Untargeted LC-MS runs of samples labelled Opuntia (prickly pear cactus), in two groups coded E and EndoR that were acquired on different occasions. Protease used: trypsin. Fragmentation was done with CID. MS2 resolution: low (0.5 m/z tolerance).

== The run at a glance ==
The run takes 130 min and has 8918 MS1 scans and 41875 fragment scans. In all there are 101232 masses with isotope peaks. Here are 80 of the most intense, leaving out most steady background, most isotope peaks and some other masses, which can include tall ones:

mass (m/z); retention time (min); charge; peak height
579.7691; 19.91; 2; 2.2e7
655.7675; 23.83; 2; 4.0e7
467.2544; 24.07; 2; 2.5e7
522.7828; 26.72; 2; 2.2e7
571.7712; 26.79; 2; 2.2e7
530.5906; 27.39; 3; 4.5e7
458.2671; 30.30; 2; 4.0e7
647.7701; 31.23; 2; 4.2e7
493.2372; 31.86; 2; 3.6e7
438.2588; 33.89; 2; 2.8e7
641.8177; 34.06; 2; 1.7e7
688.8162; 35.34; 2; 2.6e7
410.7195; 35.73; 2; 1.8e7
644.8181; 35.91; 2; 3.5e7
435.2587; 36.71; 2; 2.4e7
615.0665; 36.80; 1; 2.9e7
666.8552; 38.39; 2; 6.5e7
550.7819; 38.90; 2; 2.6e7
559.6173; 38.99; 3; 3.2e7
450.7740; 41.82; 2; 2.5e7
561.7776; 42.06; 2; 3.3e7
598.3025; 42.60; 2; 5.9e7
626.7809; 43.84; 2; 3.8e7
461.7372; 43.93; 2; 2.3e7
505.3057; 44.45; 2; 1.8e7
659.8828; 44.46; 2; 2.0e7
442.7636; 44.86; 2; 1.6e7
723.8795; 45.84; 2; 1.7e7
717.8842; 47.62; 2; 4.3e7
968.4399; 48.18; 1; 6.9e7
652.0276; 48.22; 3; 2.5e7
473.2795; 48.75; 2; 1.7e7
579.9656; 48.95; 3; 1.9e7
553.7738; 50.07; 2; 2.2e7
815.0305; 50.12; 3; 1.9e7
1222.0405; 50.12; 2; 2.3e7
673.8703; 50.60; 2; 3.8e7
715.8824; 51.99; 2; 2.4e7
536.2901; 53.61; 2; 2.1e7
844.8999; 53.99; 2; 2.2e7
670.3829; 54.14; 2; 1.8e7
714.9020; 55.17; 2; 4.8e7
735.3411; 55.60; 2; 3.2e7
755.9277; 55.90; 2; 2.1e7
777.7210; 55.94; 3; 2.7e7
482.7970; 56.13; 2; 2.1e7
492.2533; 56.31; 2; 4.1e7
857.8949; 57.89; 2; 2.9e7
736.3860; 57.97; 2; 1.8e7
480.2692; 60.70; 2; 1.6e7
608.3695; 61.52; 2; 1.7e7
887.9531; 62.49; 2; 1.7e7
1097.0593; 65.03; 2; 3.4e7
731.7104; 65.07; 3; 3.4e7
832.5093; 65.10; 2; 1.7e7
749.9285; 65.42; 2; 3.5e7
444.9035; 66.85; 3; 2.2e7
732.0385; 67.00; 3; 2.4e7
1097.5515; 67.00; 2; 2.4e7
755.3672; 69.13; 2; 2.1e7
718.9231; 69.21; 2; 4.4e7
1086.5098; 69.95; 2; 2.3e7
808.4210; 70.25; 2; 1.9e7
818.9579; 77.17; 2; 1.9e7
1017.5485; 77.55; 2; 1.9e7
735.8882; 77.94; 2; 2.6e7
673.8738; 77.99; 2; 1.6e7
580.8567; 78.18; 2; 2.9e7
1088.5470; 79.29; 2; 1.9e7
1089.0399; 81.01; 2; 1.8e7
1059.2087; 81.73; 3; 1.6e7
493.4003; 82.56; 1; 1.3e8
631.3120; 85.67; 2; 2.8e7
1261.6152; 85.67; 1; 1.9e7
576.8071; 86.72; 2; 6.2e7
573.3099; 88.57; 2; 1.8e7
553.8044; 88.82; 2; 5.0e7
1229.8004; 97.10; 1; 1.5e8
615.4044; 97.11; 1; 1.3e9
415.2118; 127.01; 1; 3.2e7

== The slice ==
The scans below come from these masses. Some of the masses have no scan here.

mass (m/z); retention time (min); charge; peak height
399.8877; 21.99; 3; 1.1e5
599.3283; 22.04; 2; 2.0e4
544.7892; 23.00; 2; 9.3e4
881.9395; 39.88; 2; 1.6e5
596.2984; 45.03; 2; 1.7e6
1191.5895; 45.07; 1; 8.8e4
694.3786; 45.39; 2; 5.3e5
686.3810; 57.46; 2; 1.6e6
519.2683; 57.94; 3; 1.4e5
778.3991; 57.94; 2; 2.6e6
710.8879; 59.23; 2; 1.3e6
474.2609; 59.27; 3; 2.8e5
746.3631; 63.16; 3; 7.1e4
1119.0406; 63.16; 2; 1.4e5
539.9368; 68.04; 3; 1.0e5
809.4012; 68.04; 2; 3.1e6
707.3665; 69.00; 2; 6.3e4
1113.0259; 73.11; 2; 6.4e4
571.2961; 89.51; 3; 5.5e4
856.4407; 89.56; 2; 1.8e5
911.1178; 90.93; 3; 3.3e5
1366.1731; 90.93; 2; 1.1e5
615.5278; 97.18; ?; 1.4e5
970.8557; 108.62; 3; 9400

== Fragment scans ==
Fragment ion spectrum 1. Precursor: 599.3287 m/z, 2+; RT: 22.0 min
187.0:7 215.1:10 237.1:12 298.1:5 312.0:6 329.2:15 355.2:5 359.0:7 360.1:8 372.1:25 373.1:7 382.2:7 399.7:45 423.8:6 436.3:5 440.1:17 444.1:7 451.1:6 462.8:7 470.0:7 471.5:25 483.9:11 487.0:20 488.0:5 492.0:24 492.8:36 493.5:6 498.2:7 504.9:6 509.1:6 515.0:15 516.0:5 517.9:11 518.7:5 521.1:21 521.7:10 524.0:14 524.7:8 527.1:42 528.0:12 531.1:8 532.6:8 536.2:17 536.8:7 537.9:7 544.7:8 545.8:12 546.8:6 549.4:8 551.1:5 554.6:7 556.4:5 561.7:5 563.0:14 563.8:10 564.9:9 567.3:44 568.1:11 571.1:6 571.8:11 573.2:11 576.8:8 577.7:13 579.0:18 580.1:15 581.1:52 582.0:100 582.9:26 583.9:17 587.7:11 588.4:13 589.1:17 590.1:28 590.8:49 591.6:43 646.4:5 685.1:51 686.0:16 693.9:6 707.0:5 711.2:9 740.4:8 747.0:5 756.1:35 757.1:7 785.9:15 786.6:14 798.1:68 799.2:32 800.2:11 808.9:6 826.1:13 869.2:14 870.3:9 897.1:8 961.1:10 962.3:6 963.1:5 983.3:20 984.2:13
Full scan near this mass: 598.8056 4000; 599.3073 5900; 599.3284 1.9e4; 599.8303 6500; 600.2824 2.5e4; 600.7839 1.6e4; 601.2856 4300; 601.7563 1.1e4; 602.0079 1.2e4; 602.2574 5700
Best match: TLNAPVDDPKK - very likely
Fragment annotation: [(798.1, "y7+"), (399.7, "y7++"), (799.2, "y7+ isotope"), (590.1, "precursor-H2O++"), (372.1, "y3+"), (492.0, "y9++"), (983.3, "y9+"), (487.0, "y4+"), (869.2, "y8+"), (826.1, "b8+"), (984.2, "y9+ isotope"), (870.3, "y8+ isotope"), (711.2, "b7+"), (470.0, "y4-NH3+"), (373.1, "y3+ isotope"), (187.0, "a2+"), (312.0, "b3-NH3+"), (488.0, "y4+ isotope")]

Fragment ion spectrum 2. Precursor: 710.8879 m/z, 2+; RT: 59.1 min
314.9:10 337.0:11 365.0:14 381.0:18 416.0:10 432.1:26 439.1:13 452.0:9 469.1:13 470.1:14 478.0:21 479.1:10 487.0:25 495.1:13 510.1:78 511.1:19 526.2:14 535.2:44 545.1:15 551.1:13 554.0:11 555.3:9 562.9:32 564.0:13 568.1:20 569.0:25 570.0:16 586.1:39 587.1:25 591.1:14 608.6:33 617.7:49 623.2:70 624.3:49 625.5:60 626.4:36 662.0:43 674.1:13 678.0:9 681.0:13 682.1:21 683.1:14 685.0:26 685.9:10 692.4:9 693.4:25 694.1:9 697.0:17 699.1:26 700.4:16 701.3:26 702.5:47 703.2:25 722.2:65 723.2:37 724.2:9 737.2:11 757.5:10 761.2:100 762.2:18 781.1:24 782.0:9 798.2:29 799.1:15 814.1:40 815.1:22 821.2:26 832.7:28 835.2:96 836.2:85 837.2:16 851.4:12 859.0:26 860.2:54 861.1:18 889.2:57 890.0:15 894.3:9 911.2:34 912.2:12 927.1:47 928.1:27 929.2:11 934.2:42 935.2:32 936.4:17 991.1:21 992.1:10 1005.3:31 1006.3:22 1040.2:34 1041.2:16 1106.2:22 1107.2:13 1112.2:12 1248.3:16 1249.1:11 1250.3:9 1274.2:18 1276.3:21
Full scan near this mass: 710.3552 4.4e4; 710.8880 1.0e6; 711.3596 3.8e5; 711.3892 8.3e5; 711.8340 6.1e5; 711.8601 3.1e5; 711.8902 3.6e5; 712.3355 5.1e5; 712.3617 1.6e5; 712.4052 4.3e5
Best match: TANEAVLVIEAYK - near certain
Fragment annotation: [(835.2, "y7+"), (510.1, "y4+"), (623.2, "y5+"), (722.2, "y6+"), (702.5, "precursor-NH3++"), (934.2, "y8+"), (586.1, "b6+"), (723.2, "y6+ isotope"), (1040.2, "b10+"), (911.2, "b9+"), (935.2, "y8+ isotope"), (1005.3, "y9+"), (798.2, "b8+"), (699.1, "b7+"), (487.0, "b5+"), (569.0, "b6-NH3+"), (781.1, "b8-NH3+"), (1006.3, "y9+ isotope"), (682.1, "b7-NH3+"), (511.1, "y4+ isotope"), (381.0, "y3+"), (1041.2, "b10+ isotope"), (1248.3, "y11+"), (799.1, "b8+ isotope"), (470.1, "b5-NH3+"), (469.1, "b5-H2O+"), (912.2, "b9+ isotope"), (416.0, "b4+"), (782.0, "b8-NH3+ isotope"), (894.3, "b9-NH3+")]

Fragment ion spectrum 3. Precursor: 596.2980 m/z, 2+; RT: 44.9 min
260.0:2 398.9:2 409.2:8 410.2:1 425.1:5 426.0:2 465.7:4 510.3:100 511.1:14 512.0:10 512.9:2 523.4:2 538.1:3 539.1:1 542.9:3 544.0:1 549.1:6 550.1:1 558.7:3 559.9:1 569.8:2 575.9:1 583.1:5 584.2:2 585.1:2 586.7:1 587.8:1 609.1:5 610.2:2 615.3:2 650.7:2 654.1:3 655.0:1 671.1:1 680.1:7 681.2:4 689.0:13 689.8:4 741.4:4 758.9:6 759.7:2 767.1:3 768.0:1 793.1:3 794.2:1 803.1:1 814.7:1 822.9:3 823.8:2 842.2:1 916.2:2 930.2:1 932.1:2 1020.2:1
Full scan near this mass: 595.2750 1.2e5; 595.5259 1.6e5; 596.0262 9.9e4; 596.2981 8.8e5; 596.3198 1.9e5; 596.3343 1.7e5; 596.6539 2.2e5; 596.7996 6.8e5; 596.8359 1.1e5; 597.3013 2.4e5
Best match: GDPEIAALYDK - near certain
Fragment annotation: [(510.3, "y9++"), (680.1, "y6+"), (609.1, "y5+"), (583.1, "b6+"), (425.1, "y3+"), (681.2, "y6+ isotope"), (654.1, "b7+"), (538.1, "y4+"), (793.1, "y7+"), (558.7, "y10-H2O++"), (767.1, "b8+"), (398.9, "b4+"), (584.2, "b6+ isotope"), (610.2, "y5+ isotope"), (426.0, "y3+ isotope"), (794.2, "y7+ isotope"), (768.0, "b8+ isotope"), (539.1, "y4+ isotope"), (655.0, "b7+ isotope")]

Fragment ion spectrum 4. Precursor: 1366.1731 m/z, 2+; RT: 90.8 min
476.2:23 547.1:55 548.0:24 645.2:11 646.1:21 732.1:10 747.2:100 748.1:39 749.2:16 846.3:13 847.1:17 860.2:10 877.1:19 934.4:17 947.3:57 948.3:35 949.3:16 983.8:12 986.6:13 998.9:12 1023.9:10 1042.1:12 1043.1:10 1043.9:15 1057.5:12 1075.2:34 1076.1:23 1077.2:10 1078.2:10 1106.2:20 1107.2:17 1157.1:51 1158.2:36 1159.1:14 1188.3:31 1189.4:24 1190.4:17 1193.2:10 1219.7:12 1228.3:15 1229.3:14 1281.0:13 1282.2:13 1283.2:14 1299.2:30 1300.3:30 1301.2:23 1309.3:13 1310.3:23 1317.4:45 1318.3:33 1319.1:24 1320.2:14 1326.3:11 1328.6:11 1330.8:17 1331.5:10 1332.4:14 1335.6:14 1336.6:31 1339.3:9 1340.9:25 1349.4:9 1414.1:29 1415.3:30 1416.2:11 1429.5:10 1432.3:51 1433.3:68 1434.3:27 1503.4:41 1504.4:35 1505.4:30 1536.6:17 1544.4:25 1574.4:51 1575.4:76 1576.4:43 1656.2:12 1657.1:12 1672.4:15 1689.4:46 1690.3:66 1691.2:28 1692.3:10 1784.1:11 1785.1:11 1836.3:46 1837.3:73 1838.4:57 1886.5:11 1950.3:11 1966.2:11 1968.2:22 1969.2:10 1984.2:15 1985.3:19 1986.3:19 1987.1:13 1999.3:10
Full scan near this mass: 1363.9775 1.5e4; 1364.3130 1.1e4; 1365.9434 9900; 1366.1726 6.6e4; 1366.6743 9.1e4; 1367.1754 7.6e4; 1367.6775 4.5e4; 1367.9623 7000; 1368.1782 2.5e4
Best match: LPDATFSYFDAADELQTVTVADLTK - near certain
Fragment annotation: [(747.2, "y7+"), (947.3, "y9+"), (547.1, "y5+"), (1157.1, "b10+"), (1574.4, "y15+"), (1432.3, "y13+"), (1317.4, "y12+"), (1503.4, "y14+"), (748.1, "y7+ isotope"), (1158.2, "b10+ isotope"), (948.3, "y9+ isotope"), (1504.4, "y14+ isotope"), (1075.2, "y10+"), (1318.3, "y12+ isotope"), (1188.3, "y11+"), (1299.2, "b12+"), (1414.1, "b13+"), (1189.4, "y11+ isotope"), (548.0, "y5+ isotope"), (476.2, "y4+"), (1076.1, "y10+ isotope"), (646.1, "y6+"), (877.1, "b8-H2O+"), (1228.3, "b11+"), (1043.9, "y19++"), (1229.3, "b11+ isotope"), (846.3, "y8+"), (1309.3, "y24++"), (1042.1, "b9+"), (645.2, "b6+"), (732.1, "b7+"), (1043.1, "b9+ isotope")]

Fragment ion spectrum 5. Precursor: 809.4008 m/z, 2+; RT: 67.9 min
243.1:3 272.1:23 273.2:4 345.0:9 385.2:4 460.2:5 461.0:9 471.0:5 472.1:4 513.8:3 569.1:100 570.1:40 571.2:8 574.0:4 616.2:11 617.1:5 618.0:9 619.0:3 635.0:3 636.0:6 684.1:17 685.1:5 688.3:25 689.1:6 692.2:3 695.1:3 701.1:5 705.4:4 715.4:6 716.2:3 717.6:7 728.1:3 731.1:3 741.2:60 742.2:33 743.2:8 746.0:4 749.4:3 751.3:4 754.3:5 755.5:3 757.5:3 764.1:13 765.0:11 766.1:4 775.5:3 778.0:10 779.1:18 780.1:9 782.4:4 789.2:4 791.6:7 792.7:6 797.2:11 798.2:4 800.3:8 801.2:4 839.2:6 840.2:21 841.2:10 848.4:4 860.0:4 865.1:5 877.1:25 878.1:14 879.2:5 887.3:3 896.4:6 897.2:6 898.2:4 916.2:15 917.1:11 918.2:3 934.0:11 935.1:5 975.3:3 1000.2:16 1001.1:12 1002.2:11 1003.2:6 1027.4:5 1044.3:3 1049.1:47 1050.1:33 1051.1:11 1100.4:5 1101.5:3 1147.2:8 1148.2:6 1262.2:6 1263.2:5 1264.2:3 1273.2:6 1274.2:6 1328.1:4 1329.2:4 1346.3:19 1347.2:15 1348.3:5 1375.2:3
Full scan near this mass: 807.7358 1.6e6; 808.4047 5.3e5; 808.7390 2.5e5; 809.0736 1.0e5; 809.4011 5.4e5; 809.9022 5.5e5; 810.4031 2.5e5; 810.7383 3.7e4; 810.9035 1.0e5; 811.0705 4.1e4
Best match: IELDFC(cam)VGDPSLPR - near certain
Fragment annotation: [(569.1, "y5+"), (741.2, "y7+"), (1049.1, "b9+"), (570.1, "y5+ isotope"), (1050.1, "b9+ isotope"), (742.2, "y7+ isotope"), (688.3, "y12++"), (877.1, "b7+"), (272.1, "y2+"), (840.2, "y8+"), (1346.3, "b12+"), (684.1, "y6+"), (1000.2, "y9+"), (1347.2, "b12+ isotope"), (916.2, "b8-H2O+"), (878.1, "b7+ isotope"), (1001.1, "y9+ isotope"), (934.0, "b8+"), (917.1, "b8-H2O+ isotope"), (778.0, "b6+"), (841.2, "y8+ isotope"), (618.0, "b5+"), (1147.2, "y10+"), (1262.2, "y11+"), (1148.2, "y10+ isotope"), (685.1, "y6+ isotope"), (1263.2, "y11+ isotope"), (935.1, "b8+ isotope"), (471.0, "b4+"), (385.2, "y3+"), (243.1, "b2+"), (619.0, "b5+ isotope")]

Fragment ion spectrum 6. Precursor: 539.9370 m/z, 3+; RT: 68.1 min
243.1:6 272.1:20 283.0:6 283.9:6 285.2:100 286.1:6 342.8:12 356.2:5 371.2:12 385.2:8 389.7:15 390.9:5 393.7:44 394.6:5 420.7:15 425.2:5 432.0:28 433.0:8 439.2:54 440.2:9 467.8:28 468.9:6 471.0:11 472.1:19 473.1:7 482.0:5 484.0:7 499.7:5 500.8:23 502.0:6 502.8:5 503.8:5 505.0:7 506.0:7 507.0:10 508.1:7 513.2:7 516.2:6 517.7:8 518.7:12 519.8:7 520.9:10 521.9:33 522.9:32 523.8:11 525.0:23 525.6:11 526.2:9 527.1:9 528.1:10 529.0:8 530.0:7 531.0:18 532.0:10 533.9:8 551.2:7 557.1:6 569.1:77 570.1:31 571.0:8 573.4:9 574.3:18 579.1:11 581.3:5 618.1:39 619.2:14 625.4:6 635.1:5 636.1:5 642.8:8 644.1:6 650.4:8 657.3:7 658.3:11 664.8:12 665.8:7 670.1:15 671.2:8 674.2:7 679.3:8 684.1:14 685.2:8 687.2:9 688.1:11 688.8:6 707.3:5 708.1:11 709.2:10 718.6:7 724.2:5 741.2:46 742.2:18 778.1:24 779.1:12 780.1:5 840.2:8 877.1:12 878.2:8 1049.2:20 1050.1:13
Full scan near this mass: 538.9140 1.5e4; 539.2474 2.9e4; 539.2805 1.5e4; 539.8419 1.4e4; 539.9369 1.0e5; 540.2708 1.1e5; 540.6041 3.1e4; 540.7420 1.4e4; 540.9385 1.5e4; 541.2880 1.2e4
Same neutral mass as scan 5, at another charge and at about the same time. Recurring here: that scan's b7+, b9+, y2+, y3+, y5+, y6+, y7+ and y12++.
Best match: IELDFC(cam)VGDPSLPR - near certain
Fragment annotation: [(285.2, "y5++"), (569.1, "y5+"), (439.2, "b7++"), (741.2, "y7+"), (618.1, "b5+"), (570.1, "y5+ isotope"), (467.8, "b8++"), (778.1, "b6+"), (500.8, "y9++"), (525.0, "b9++"), (272.1, "y2+"), (1049.2, "b9+"), (472.1, "y4+"), (742.2, "y7+ isotope"), (574.3, "y10++"), (420.7, "y8++"), (619.2, "b5+ isotope"), (684.1, "y6+"), (1050.1, "b9+ isotope"), (779.1, "b6+ isotope"), (664.8, "b12-H2O++"), (877.1, "b7+"), (371.2, "y7++"), (471.0, "b4+"), (688.1, "y12++"), (878.2, "b7+ isotope"), (385.2, "y3+"), (473.1, "y4+ isotope"), (551.2, "y5-H2O+"), (356.2, "b3+"), (724.2, "y7-NH3+")]

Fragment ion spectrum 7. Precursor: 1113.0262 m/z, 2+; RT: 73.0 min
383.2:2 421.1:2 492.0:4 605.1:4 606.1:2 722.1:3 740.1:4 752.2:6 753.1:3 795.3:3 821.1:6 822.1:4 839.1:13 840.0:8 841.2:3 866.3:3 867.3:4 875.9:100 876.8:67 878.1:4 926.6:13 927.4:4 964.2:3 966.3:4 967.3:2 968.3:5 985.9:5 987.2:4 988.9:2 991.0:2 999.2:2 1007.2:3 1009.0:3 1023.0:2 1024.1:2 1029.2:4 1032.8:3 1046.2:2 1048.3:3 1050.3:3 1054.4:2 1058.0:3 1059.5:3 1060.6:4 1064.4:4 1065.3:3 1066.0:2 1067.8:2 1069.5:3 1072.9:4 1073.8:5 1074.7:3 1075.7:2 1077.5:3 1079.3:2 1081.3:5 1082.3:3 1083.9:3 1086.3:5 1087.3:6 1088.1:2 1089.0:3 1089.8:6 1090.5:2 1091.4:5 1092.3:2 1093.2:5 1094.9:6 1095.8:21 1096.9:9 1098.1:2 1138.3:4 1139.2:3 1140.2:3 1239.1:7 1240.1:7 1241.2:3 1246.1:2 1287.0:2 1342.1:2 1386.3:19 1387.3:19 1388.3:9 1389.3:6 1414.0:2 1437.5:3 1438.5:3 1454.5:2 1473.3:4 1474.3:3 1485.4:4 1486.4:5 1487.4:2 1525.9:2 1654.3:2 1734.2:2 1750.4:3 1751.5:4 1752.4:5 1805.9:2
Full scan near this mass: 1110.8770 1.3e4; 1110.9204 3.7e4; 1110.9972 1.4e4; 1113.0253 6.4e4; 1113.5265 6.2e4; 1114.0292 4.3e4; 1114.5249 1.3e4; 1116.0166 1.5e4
Best match: EDETPPAVFTGDTLFIAGC(cam)GK - near certain
Fragment annotation: [(875.9, "y17++"), (1387.3, "y13+ isotope"), (1386.3, "y13+"), (839.1, "b8+"), (926.6, "y18++"), (840.0, "b8+ isotope"), (821.1, "b8-H2O+"), (1087.3, "b10+"), (752.2, "y7+"), (1081.3, "y10+"), (605.1, "y6+"), (1064.4, "y10-NH3+"), (1485.4, "y14+"), (492.0, "y5+"), (1138.3, "y11+"), (1473.3, "b14+"), (740.1, "b7+"), (966.3, "y9+"), (1139.2, "y11+ isotope"), (722.1, "b7-H2O+"), (1065.3, "y10-NH3+ isotope"), (1474.3, "b14+ isotope"), (1082.3, "y10+ isotope"), (753.1, "y7+ isotope"), (967.3, "y9+ isotope"), (421.1, "y4+"), (1088.1, "b10+ isotope")]

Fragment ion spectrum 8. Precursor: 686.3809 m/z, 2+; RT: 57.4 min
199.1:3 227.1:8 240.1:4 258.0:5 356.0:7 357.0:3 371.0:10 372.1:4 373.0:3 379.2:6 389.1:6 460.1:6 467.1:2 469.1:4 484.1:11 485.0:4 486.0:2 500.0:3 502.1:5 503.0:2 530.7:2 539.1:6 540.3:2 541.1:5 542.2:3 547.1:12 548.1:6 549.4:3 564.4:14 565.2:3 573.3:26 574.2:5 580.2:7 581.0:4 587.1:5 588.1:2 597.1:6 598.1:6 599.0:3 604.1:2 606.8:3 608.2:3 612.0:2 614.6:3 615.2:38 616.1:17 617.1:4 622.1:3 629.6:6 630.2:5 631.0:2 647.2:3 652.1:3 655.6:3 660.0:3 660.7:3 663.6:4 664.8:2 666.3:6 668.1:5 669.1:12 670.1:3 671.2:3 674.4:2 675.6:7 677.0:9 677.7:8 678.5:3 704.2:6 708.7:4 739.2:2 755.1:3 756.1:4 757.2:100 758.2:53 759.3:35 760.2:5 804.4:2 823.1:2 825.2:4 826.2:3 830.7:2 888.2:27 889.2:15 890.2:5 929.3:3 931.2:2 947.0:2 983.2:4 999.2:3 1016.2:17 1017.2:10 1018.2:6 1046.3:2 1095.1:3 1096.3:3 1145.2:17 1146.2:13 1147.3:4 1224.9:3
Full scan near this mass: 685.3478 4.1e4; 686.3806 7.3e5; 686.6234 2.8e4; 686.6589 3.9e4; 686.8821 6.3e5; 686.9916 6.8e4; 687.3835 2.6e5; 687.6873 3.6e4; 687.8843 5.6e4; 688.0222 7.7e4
Best match: ILEQMPISALEK - near certain
Fragment annotation: [(757.2, "y7+"), (758.2, "y7+ isotope"), (615.2, "b5+"), (888.2, "y8+"), (573.3, "y10++"), (1016.2, "y9+"), (616.1, "b5+ isotope"), (1145.2, "y10+"), (889.2, "y8+ isotope"), (1146.2, "y10+ isotope"), (547.1, "y5+"), (484.1, "b4+"), (1017.2, "y9+ isotope"), (371.0, "y3-H2O+"), (677.0, "precursor-H2O++"), (227.1, "b2+"), (356.0, "b3+"), (598.1, "b5-NH3+"), (389.1, "y3+"), (460.1, "y4+"), (597.1, "b5-H2O+"), (587.1, "a5+"), (485.0, "b4+ isotope"), (983.2, "b9+"), (825.2, "b7+"), (599.0, "b5-NH3+ isotope"), (1096.3, "b10+"), (467.1, "b4-NH3+"), (739.2, "y7-H2O+")]

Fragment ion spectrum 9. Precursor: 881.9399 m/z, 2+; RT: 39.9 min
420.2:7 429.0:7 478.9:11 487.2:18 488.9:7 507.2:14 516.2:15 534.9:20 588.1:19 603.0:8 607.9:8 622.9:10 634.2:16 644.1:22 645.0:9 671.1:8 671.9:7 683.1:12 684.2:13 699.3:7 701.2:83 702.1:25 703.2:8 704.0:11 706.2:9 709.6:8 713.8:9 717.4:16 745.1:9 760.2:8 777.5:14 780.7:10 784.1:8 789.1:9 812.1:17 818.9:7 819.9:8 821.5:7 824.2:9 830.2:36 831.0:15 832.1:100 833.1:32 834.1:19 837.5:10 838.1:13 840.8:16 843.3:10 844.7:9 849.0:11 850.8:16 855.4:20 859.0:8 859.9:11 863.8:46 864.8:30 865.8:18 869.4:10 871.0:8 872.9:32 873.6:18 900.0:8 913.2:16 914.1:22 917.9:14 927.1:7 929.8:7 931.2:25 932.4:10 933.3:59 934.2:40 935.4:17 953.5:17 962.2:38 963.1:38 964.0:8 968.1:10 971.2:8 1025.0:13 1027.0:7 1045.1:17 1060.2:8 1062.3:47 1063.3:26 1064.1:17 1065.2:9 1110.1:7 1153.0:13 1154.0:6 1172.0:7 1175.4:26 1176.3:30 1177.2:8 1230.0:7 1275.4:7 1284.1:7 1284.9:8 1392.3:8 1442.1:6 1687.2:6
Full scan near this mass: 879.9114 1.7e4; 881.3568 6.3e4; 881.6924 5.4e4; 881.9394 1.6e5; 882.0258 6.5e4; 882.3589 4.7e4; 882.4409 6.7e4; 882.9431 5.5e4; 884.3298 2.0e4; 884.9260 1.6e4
Best match: VSGESQLETPTVDVSSK - near certain
Fragment annotation: [(832.1, "y8+"), (701.2, "b7+"), (933.3, "y9+"), (1062.3, "y10+"), (934.2, "y9+ isotope"), (830.2, "b8+"), (833.1, "y8+ isotope"), (872.9, "precursor-H2O++"), (1175.4, "y11+"), (1063.3, "y10+ isotope"), (931.2, "b9+"), (702.1, "b7+ isotope"), (914.1, "b9-NH3+"), (534.9, "y5+"), (588.1, "b6+ or y11++"), (812.1, "b8-H2O+"), (634.2, "y6+"), (913.2, "b9-H2O+"), (831.0, "b8+ isotope"), (683.1, "b7-H2O+"), (760.2, "y14++"), (420.2, "y4+")]

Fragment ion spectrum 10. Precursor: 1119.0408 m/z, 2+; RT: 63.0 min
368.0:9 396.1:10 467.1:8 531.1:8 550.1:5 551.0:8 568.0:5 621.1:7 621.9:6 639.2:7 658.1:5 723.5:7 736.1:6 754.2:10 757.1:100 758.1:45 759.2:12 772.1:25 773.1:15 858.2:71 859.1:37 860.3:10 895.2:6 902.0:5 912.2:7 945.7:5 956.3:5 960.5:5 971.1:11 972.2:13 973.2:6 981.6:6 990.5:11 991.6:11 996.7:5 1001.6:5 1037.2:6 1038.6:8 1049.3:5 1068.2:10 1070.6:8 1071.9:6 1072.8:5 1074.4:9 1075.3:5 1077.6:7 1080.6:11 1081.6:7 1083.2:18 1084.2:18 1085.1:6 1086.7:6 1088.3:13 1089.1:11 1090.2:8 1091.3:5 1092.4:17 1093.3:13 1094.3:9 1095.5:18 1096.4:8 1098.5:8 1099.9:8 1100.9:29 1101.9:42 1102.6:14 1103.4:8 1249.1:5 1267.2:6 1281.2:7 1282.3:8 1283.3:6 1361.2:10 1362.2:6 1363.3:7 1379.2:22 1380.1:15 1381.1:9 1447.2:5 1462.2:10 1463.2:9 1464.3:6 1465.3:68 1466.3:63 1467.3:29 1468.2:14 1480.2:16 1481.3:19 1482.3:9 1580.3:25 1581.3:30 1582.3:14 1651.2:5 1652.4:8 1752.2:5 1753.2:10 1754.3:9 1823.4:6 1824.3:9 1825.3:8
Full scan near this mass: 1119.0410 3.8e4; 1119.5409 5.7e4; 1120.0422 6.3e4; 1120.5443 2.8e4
Best match: EQGVATADPSYFITPENIER - near certain
Fragment annotation: [(757.1, "y6+"), (858.2, "y7+"), (1465.3, "y12+"), (1466.3, "y12+ isotope"), (758.1, "y6+ isotope"), (859.1, "y7+ isotope"), (1581.3, "y13+ isotope"), (1580.3, "y13+"), (772.1, "b8+"), (1379.2, "b13+"), (1480.2, "b14+"), (1380.1, "b13+ isotope"), (773.1, "b8+ isotope"), (971.1, "y8+"), (990.5, "y18++"), (1361.2, "b13-H2O+"), (754.2, "b8-H2O+"), (531.1, "y4+"), (467.1, "b5-H2O+"), (639.2, "b7-H2O+"), (912.2, "y16++"), (956.3, "b10+"), (568.0, "b6-H2O+"), (1249.1, "b12-NH3+")]

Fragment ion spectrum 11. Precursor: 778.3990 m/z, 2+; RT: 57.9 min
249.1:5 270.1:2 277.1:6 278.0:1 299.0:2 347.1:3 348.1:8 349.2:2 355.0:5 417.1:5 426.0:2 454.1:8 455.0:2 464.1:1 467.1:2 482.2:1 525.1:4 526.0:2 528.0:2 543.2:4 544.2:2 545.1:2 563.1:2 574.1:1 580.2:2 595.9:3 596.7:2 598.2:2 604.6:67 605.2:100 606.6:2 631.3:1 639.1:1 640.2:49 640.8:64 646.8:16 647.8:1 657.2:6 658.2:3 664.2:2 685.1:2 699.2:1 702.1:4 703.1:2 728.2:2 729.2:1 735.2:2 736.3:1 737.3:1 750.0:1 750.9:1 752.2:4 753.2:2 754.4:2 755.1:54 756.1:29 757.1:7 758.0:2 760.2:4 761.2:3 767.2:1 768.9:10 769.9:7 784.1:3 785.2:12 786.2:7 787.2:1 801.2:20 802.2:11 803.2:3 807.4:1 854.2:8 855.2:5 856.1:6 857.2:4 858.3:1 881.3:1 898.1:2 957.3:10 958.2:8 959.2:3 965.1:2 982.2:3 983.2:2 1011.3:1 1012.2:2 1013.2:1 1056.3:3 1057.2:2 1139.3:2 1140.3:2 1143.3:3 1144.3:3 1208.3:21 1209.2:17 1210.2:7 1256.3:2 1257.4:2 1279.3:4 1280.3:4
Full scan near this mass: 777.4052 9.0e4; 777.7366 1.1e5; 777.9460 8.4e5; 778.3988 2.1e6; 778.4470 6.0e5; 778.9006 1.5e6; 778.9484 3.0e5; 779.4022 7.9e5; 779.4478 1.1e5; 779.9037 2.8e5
Best match: YIAPEQVPIQFGGH - near certain
Fragment annotation: [(605.2, "y11++"), (640.8, "y12++"), (755.1, "y7+"), (756.1, "y7+ isotope"), (1208.3, "y11+"), (801.2, "b7+"), (1209.2, "y11+ isotope"), (802.2, "b7+ isotope"), (768.9, "precursor-H2O++"), (854.2, "y8+"), (348.1, "b3+"), (277.1, "b2+"), (249.1, "a2+"), (855.2, "y8+ isotope"), (702.1, "b6+"), (784.1, "b7-NH3+"), (982.2, "y9+"), (528.0, "y5-NH3+"), (703.1, "b6+ isotope")]

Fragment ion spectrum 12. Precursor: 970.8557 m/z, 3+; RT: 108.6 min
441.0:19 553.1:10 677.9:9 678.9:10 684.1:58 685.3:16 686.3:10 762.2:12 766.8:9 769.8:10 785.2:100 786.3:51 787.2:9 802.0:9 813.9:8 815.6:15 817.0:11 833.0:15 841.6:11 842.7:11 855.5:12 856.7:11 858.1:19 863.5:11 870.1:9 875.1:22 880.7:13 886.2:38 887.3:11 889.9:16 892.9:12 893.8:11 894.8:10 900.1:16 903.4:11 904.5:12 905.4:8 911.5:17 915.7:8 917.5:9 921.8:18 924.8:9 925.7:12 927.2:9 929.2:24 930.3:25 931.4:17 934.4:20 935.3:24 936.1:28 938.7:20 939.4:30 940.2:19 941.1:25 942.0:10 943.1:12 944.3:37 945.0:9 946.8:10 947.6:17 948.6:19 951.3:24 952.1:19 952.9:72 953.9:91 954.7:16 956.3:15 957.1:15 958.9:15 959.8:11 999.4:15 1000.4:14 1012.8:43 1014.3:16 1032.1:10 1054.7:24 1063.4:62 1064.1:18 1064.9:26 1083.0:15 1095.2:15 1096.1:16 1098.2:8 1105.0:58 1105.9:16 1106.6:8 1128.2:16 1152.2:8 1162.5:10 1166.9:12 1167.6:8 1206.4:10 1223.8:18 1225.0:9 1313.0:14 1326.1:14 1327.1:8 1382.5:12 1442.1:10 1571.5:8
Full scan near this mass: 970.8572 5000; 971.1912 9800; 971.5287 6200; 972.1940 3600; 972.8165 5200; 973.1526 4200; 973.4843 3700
Best match: ELNDPENAVIGAFAGALTGAITTPLDVIK - very likely
Fragment annotation: [(785.2, "y7+ or b16++"), (1063.4, "b22++"), (1105.0, "b23-H2O++"), (684.1, "y6+"), (1012.8, "b21++"), (886.2, "y8+"), (1014.3, "y21++"), (685.3, "y6+ isotope"), (999.4, "y9+"), (1095.2, "b10+"), (887.3, "y8+ isotope"), (1206.4, "b12-NH3+"), (1162.5, "b24++ or y24-H2O++"), (1152.2, "b11+")]

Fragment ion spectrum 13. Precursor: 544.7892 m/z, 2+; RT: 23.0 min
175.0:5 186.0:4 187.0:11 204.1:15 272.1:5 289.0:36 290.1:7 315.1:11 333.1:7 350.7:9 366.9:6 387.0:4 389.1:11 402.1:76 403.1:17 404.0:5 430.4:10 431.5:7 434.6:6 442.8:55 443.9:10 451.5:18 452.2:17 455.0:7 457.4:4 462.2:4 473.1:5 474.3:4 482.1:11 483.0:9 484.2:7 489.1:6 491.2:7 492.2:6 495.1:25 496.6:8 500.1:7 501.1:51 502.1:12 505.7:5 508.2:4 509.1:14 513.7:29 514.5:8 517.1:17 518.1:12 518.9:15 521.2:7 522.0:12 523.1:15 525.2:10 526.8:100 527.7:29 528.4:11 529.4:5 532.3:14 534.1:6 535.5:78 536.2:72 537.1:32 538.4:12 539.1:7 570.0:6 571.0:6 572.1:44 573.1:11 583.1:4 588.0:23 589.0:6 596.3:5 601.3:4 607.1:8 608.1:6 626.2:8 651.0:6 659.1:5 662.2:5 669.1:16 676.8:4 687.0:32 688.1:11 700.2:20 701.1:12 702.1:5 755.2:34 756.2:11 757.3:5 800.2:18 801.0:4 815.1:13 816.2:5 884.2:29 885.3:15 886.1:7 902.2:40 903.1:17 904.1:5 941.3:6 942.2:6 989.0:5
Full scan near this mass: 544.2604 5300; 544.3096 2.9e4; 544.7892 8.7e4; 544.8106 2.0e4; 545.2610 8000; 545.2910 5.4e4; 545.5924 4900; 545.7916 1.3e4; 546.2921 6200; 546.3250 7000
Best match: VSSDQAVINR - near certain
Fragment annotation: [(535.5, "precursor-H2O++"), (402.1, "y3+"), (501.1, "y4+"), (572.1, "y5+"), (902.2, "y8+"), (289.0, "y2+"), (687.0, "b7+"), (884.2, "y8-H2O+"), (495.1, "y9++"), (588.0, "b6+"), (700.2, "y6+"), (800.2, "b8+"), (903.1, "y8+ isotope"), (517.1, "b5+"), (403.1, "y3+ isotope"), (669.1, "b7-H2O+"), (885.3, "y8-H2O+ isotope"), (815.1, "y7+"), (502.1, "y4+ isotope"), (389.1, "b4+"), (573.1, "y5+ isotope"), (688.1, "b7+ isotope"), (187.0, "b2+"), (350.7, "y6++"), (500.1, "b5-NH3+"), (570.0, "b6-H2O+"), (589.0, "b6+ isotope"), (175.0, "y1+"), (816.2, "y7+ isotope"), (801.0, "b8+ isotope")]

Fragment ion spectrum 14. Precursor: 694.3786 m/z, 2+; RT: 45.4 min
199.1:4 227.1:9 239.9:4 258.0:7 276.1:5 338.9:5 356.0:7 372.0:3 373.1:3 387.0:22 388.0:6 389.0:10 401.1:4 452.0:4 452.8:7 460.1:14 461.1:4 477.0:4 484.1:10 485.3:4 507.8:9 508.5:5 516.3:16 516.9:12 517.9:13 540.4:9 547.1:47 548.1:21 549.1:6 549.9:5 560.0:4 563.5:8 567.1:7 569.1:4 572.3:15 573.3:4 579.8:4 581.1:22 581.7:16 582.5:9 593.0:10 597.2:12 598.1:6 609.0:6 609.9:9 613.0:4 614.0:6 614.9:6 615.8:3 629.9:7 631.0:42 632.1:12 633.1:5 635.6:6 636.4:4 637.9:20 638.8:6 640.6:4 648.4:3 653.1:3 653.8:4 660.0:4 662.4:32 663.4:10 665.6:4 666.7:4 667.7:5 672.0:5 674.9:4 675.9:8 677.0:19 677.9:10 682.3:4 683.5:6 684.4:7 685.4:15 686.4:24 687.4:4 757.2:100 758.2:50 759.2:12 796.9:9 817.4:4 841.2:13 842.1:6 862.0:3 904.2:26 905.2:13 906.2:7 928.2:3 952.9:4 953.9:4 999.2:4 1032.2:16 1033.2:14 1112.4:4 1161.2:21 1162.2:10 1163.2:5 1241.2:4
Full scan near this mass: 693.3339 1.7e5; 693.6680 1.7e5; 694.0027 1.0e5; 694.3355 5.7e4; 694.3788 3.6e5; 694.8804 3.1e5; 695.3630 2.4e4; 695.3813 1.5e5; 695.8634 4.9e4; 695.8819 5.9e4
Compared with scan 8, the neutral mass is about 16.00 Da heavier. The peaks in common include scan 8's b3+, b4+, y3+, y4+, y5+ and y7+. Moved by the same mass: that scan's b5+ to 631.0, b7+ to 841.2, b10+ to 1112.4, y8+ to 904.2, y9+ to 1032.2.
Best match: ILEQM(ox)PISALEK - near certain
Fragment annotation: [(757.2, "y7+"), (758.2, "y7+ isotope"), (547.1, "y5+"), (631.0, "b5+"), (904.2, "y8+"), (581.1, "y10++"), (548.1, "y5+ isotope"), (1161.2, "y10+"), (637.9, "y11++"), (1032.2, "y9+"), (685.4, "precursor-H2O++"), (460.1, "y4+"), (905.2, "y8+ isotope"), (841.2, "b7+"), (632.1, "b5+ isotope"), (1162.2, "y10+ isotope"), (484.1, "b4+"), (389.0, "y3+"), (258.0, "y2-H2O+"), (356.0, "b3+"), (614.0, "b5-NH3+"), (842.1, "b7+ isotope"), (276.1, "y2+"), (613.0, "b5-H2O+"), (485.3, "b4+ isotope"), (461.1, "y4+ isotope"), (1112.4, "b10+"), (372.0, "y3-NH3+"), (928.2, "b8+")]

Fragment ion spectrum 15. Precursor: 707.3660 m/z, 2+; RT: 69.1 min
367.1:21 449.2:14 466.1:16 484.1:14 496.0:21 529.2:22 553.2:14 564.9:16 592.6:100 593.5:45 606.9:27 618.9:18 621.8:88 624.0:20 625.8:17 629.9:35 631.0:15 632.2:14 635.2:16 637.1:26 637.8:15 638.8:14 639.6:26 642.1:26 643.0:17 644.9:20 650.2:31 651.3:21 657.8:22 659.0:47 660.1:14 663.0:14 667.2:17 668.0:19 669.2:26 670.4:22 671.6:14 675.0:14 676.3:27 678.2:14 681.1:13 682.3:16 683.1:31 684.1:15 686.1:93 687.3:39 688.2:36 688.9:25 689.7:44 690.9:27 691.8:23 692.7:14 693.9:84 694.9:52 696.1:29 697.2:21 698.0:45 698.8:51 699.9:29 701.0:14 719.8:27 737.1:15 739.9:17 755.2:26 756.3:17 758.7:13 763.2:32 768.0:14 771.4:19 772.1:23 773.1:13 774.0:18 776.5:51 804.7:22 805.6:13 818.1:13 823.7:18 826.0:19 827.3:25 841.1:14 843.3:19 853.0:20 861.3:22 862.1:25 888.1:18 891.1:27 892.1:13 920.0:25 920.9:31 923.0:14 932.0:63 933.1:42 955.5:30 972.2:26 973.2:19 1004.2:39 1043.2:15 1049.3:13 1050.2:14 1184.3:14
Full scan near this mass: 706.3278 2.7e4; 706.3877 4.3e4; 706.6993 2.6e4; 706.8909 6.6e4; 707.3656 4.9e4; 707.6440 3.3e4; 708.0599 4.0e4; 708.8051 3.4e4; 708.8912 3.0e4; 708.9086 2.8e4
Best match: GLSLAEALYEYGK - very likely
Fragment annotation: [(367.1, "y3+"), (843.3, "y7+"), (553.2, "b6-H2O+")]

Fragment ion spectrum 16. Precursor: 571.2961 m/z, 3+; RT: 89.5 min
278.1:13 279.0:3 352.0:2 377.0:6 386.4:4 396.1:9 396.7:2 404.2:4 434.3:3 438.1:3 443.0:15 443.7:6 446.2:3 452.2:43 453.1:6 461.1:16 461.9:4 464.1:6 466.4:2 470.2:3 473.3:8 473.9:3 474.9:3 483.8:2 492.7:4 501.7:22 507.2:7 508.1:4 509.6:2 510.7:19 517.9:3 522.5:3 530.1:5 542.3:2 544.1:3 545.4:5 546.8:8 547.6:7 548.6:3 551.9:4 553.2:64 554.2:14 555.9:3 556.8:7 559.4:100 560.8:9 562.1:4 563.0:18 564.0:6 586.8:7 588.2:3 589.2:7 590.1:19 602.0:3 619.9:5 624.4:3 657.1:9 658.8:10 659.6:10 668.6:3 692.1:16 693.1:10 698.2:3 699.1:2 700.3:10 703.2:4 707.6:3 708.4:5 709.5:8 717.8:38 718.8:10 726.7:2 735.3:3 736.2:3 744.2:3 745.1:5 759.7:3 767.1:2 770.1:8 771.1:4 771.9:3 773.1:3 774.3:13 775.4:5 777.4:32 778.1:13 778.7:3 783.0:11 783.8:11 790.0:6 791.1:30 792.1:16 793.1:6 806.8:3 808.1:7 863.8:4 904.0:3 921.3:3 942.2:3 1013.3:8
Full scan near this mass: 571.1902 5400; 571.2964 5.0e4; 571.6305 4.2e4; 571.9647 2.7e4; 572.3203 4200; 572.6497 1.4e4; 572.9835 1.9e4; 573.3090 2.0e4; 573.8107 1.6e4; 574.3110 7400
Best match: SATGFGVSTLVEWVMK - near certain
Fragment annotation: [(452.2, "b10-H2O++"), (717.8, "b14++"), (777.4, "y14++"), (791.1, "y6+"), (501.7, "b11-H2O++"), (510.7, "b11++"), (563.0, "y4+"), (792.1, "y6+ isotope"), (461.1, "b10++"), (692.1, "y5+"), (278.1, "y2+"), (783.8, "b15++"), (377.0, "y3+"), (464.1, "b5+"), (564.0, "y4+ isotope"), (921.3, "b10+")]

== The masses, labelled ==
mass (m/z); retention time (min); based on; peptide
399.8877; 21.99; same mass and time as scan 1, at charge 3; TLNAPVDDPKK
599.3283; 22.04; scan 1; TLNAPVDDPKK
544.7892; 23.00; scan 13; VSSDQAVINR
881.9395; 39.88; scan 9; VSGESQLETPTVDVSSK
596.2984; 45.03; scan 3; GDPEIAALYDK
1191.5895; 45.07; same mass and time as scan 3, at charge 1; GDPEIAALYDK
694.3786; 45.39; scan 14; ILEQM(ox)PISALEK
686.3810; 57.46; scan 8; ILEQMPISALEK
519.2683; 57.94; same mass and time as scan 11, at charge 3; YIAPEQVPIQFGGH
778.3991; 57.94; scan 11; YIAPEQVPIQFGGH
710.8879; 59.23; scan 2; TANEAVLVIEAYK
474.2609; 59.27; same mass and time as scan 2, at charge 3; TANEAVLVIEAYK
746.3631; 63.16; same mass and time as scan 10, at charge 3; EQGVATADPSYFITPENIER
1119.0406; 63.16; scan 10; EQGVATADPSYFITPENIER
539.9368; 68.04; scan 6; IELDFC(cam)VGDPSLPR
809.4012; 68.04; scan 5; IELDFC(cam)VGDPSLPR
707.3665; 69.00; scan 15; GLSLAEALYEYGK
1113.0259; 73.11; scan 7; EDETPPAVFTGDTLFIAGC(cam)GK
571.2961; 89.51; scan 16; SATGFGVSTLVEWVMK
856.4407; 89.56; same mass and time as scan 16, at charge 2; SATGFGVSTLVEWVMK
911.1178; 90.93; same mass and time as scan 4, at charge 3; LPDATFSYFDAADELQTVTVADLTK
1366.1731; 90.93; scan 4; LPDATFSYFDAADELQTVTVADLTK
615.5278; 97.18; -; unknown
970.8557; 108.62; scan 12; ELNDPENAVIGAFAGALTGAITTPLDVIK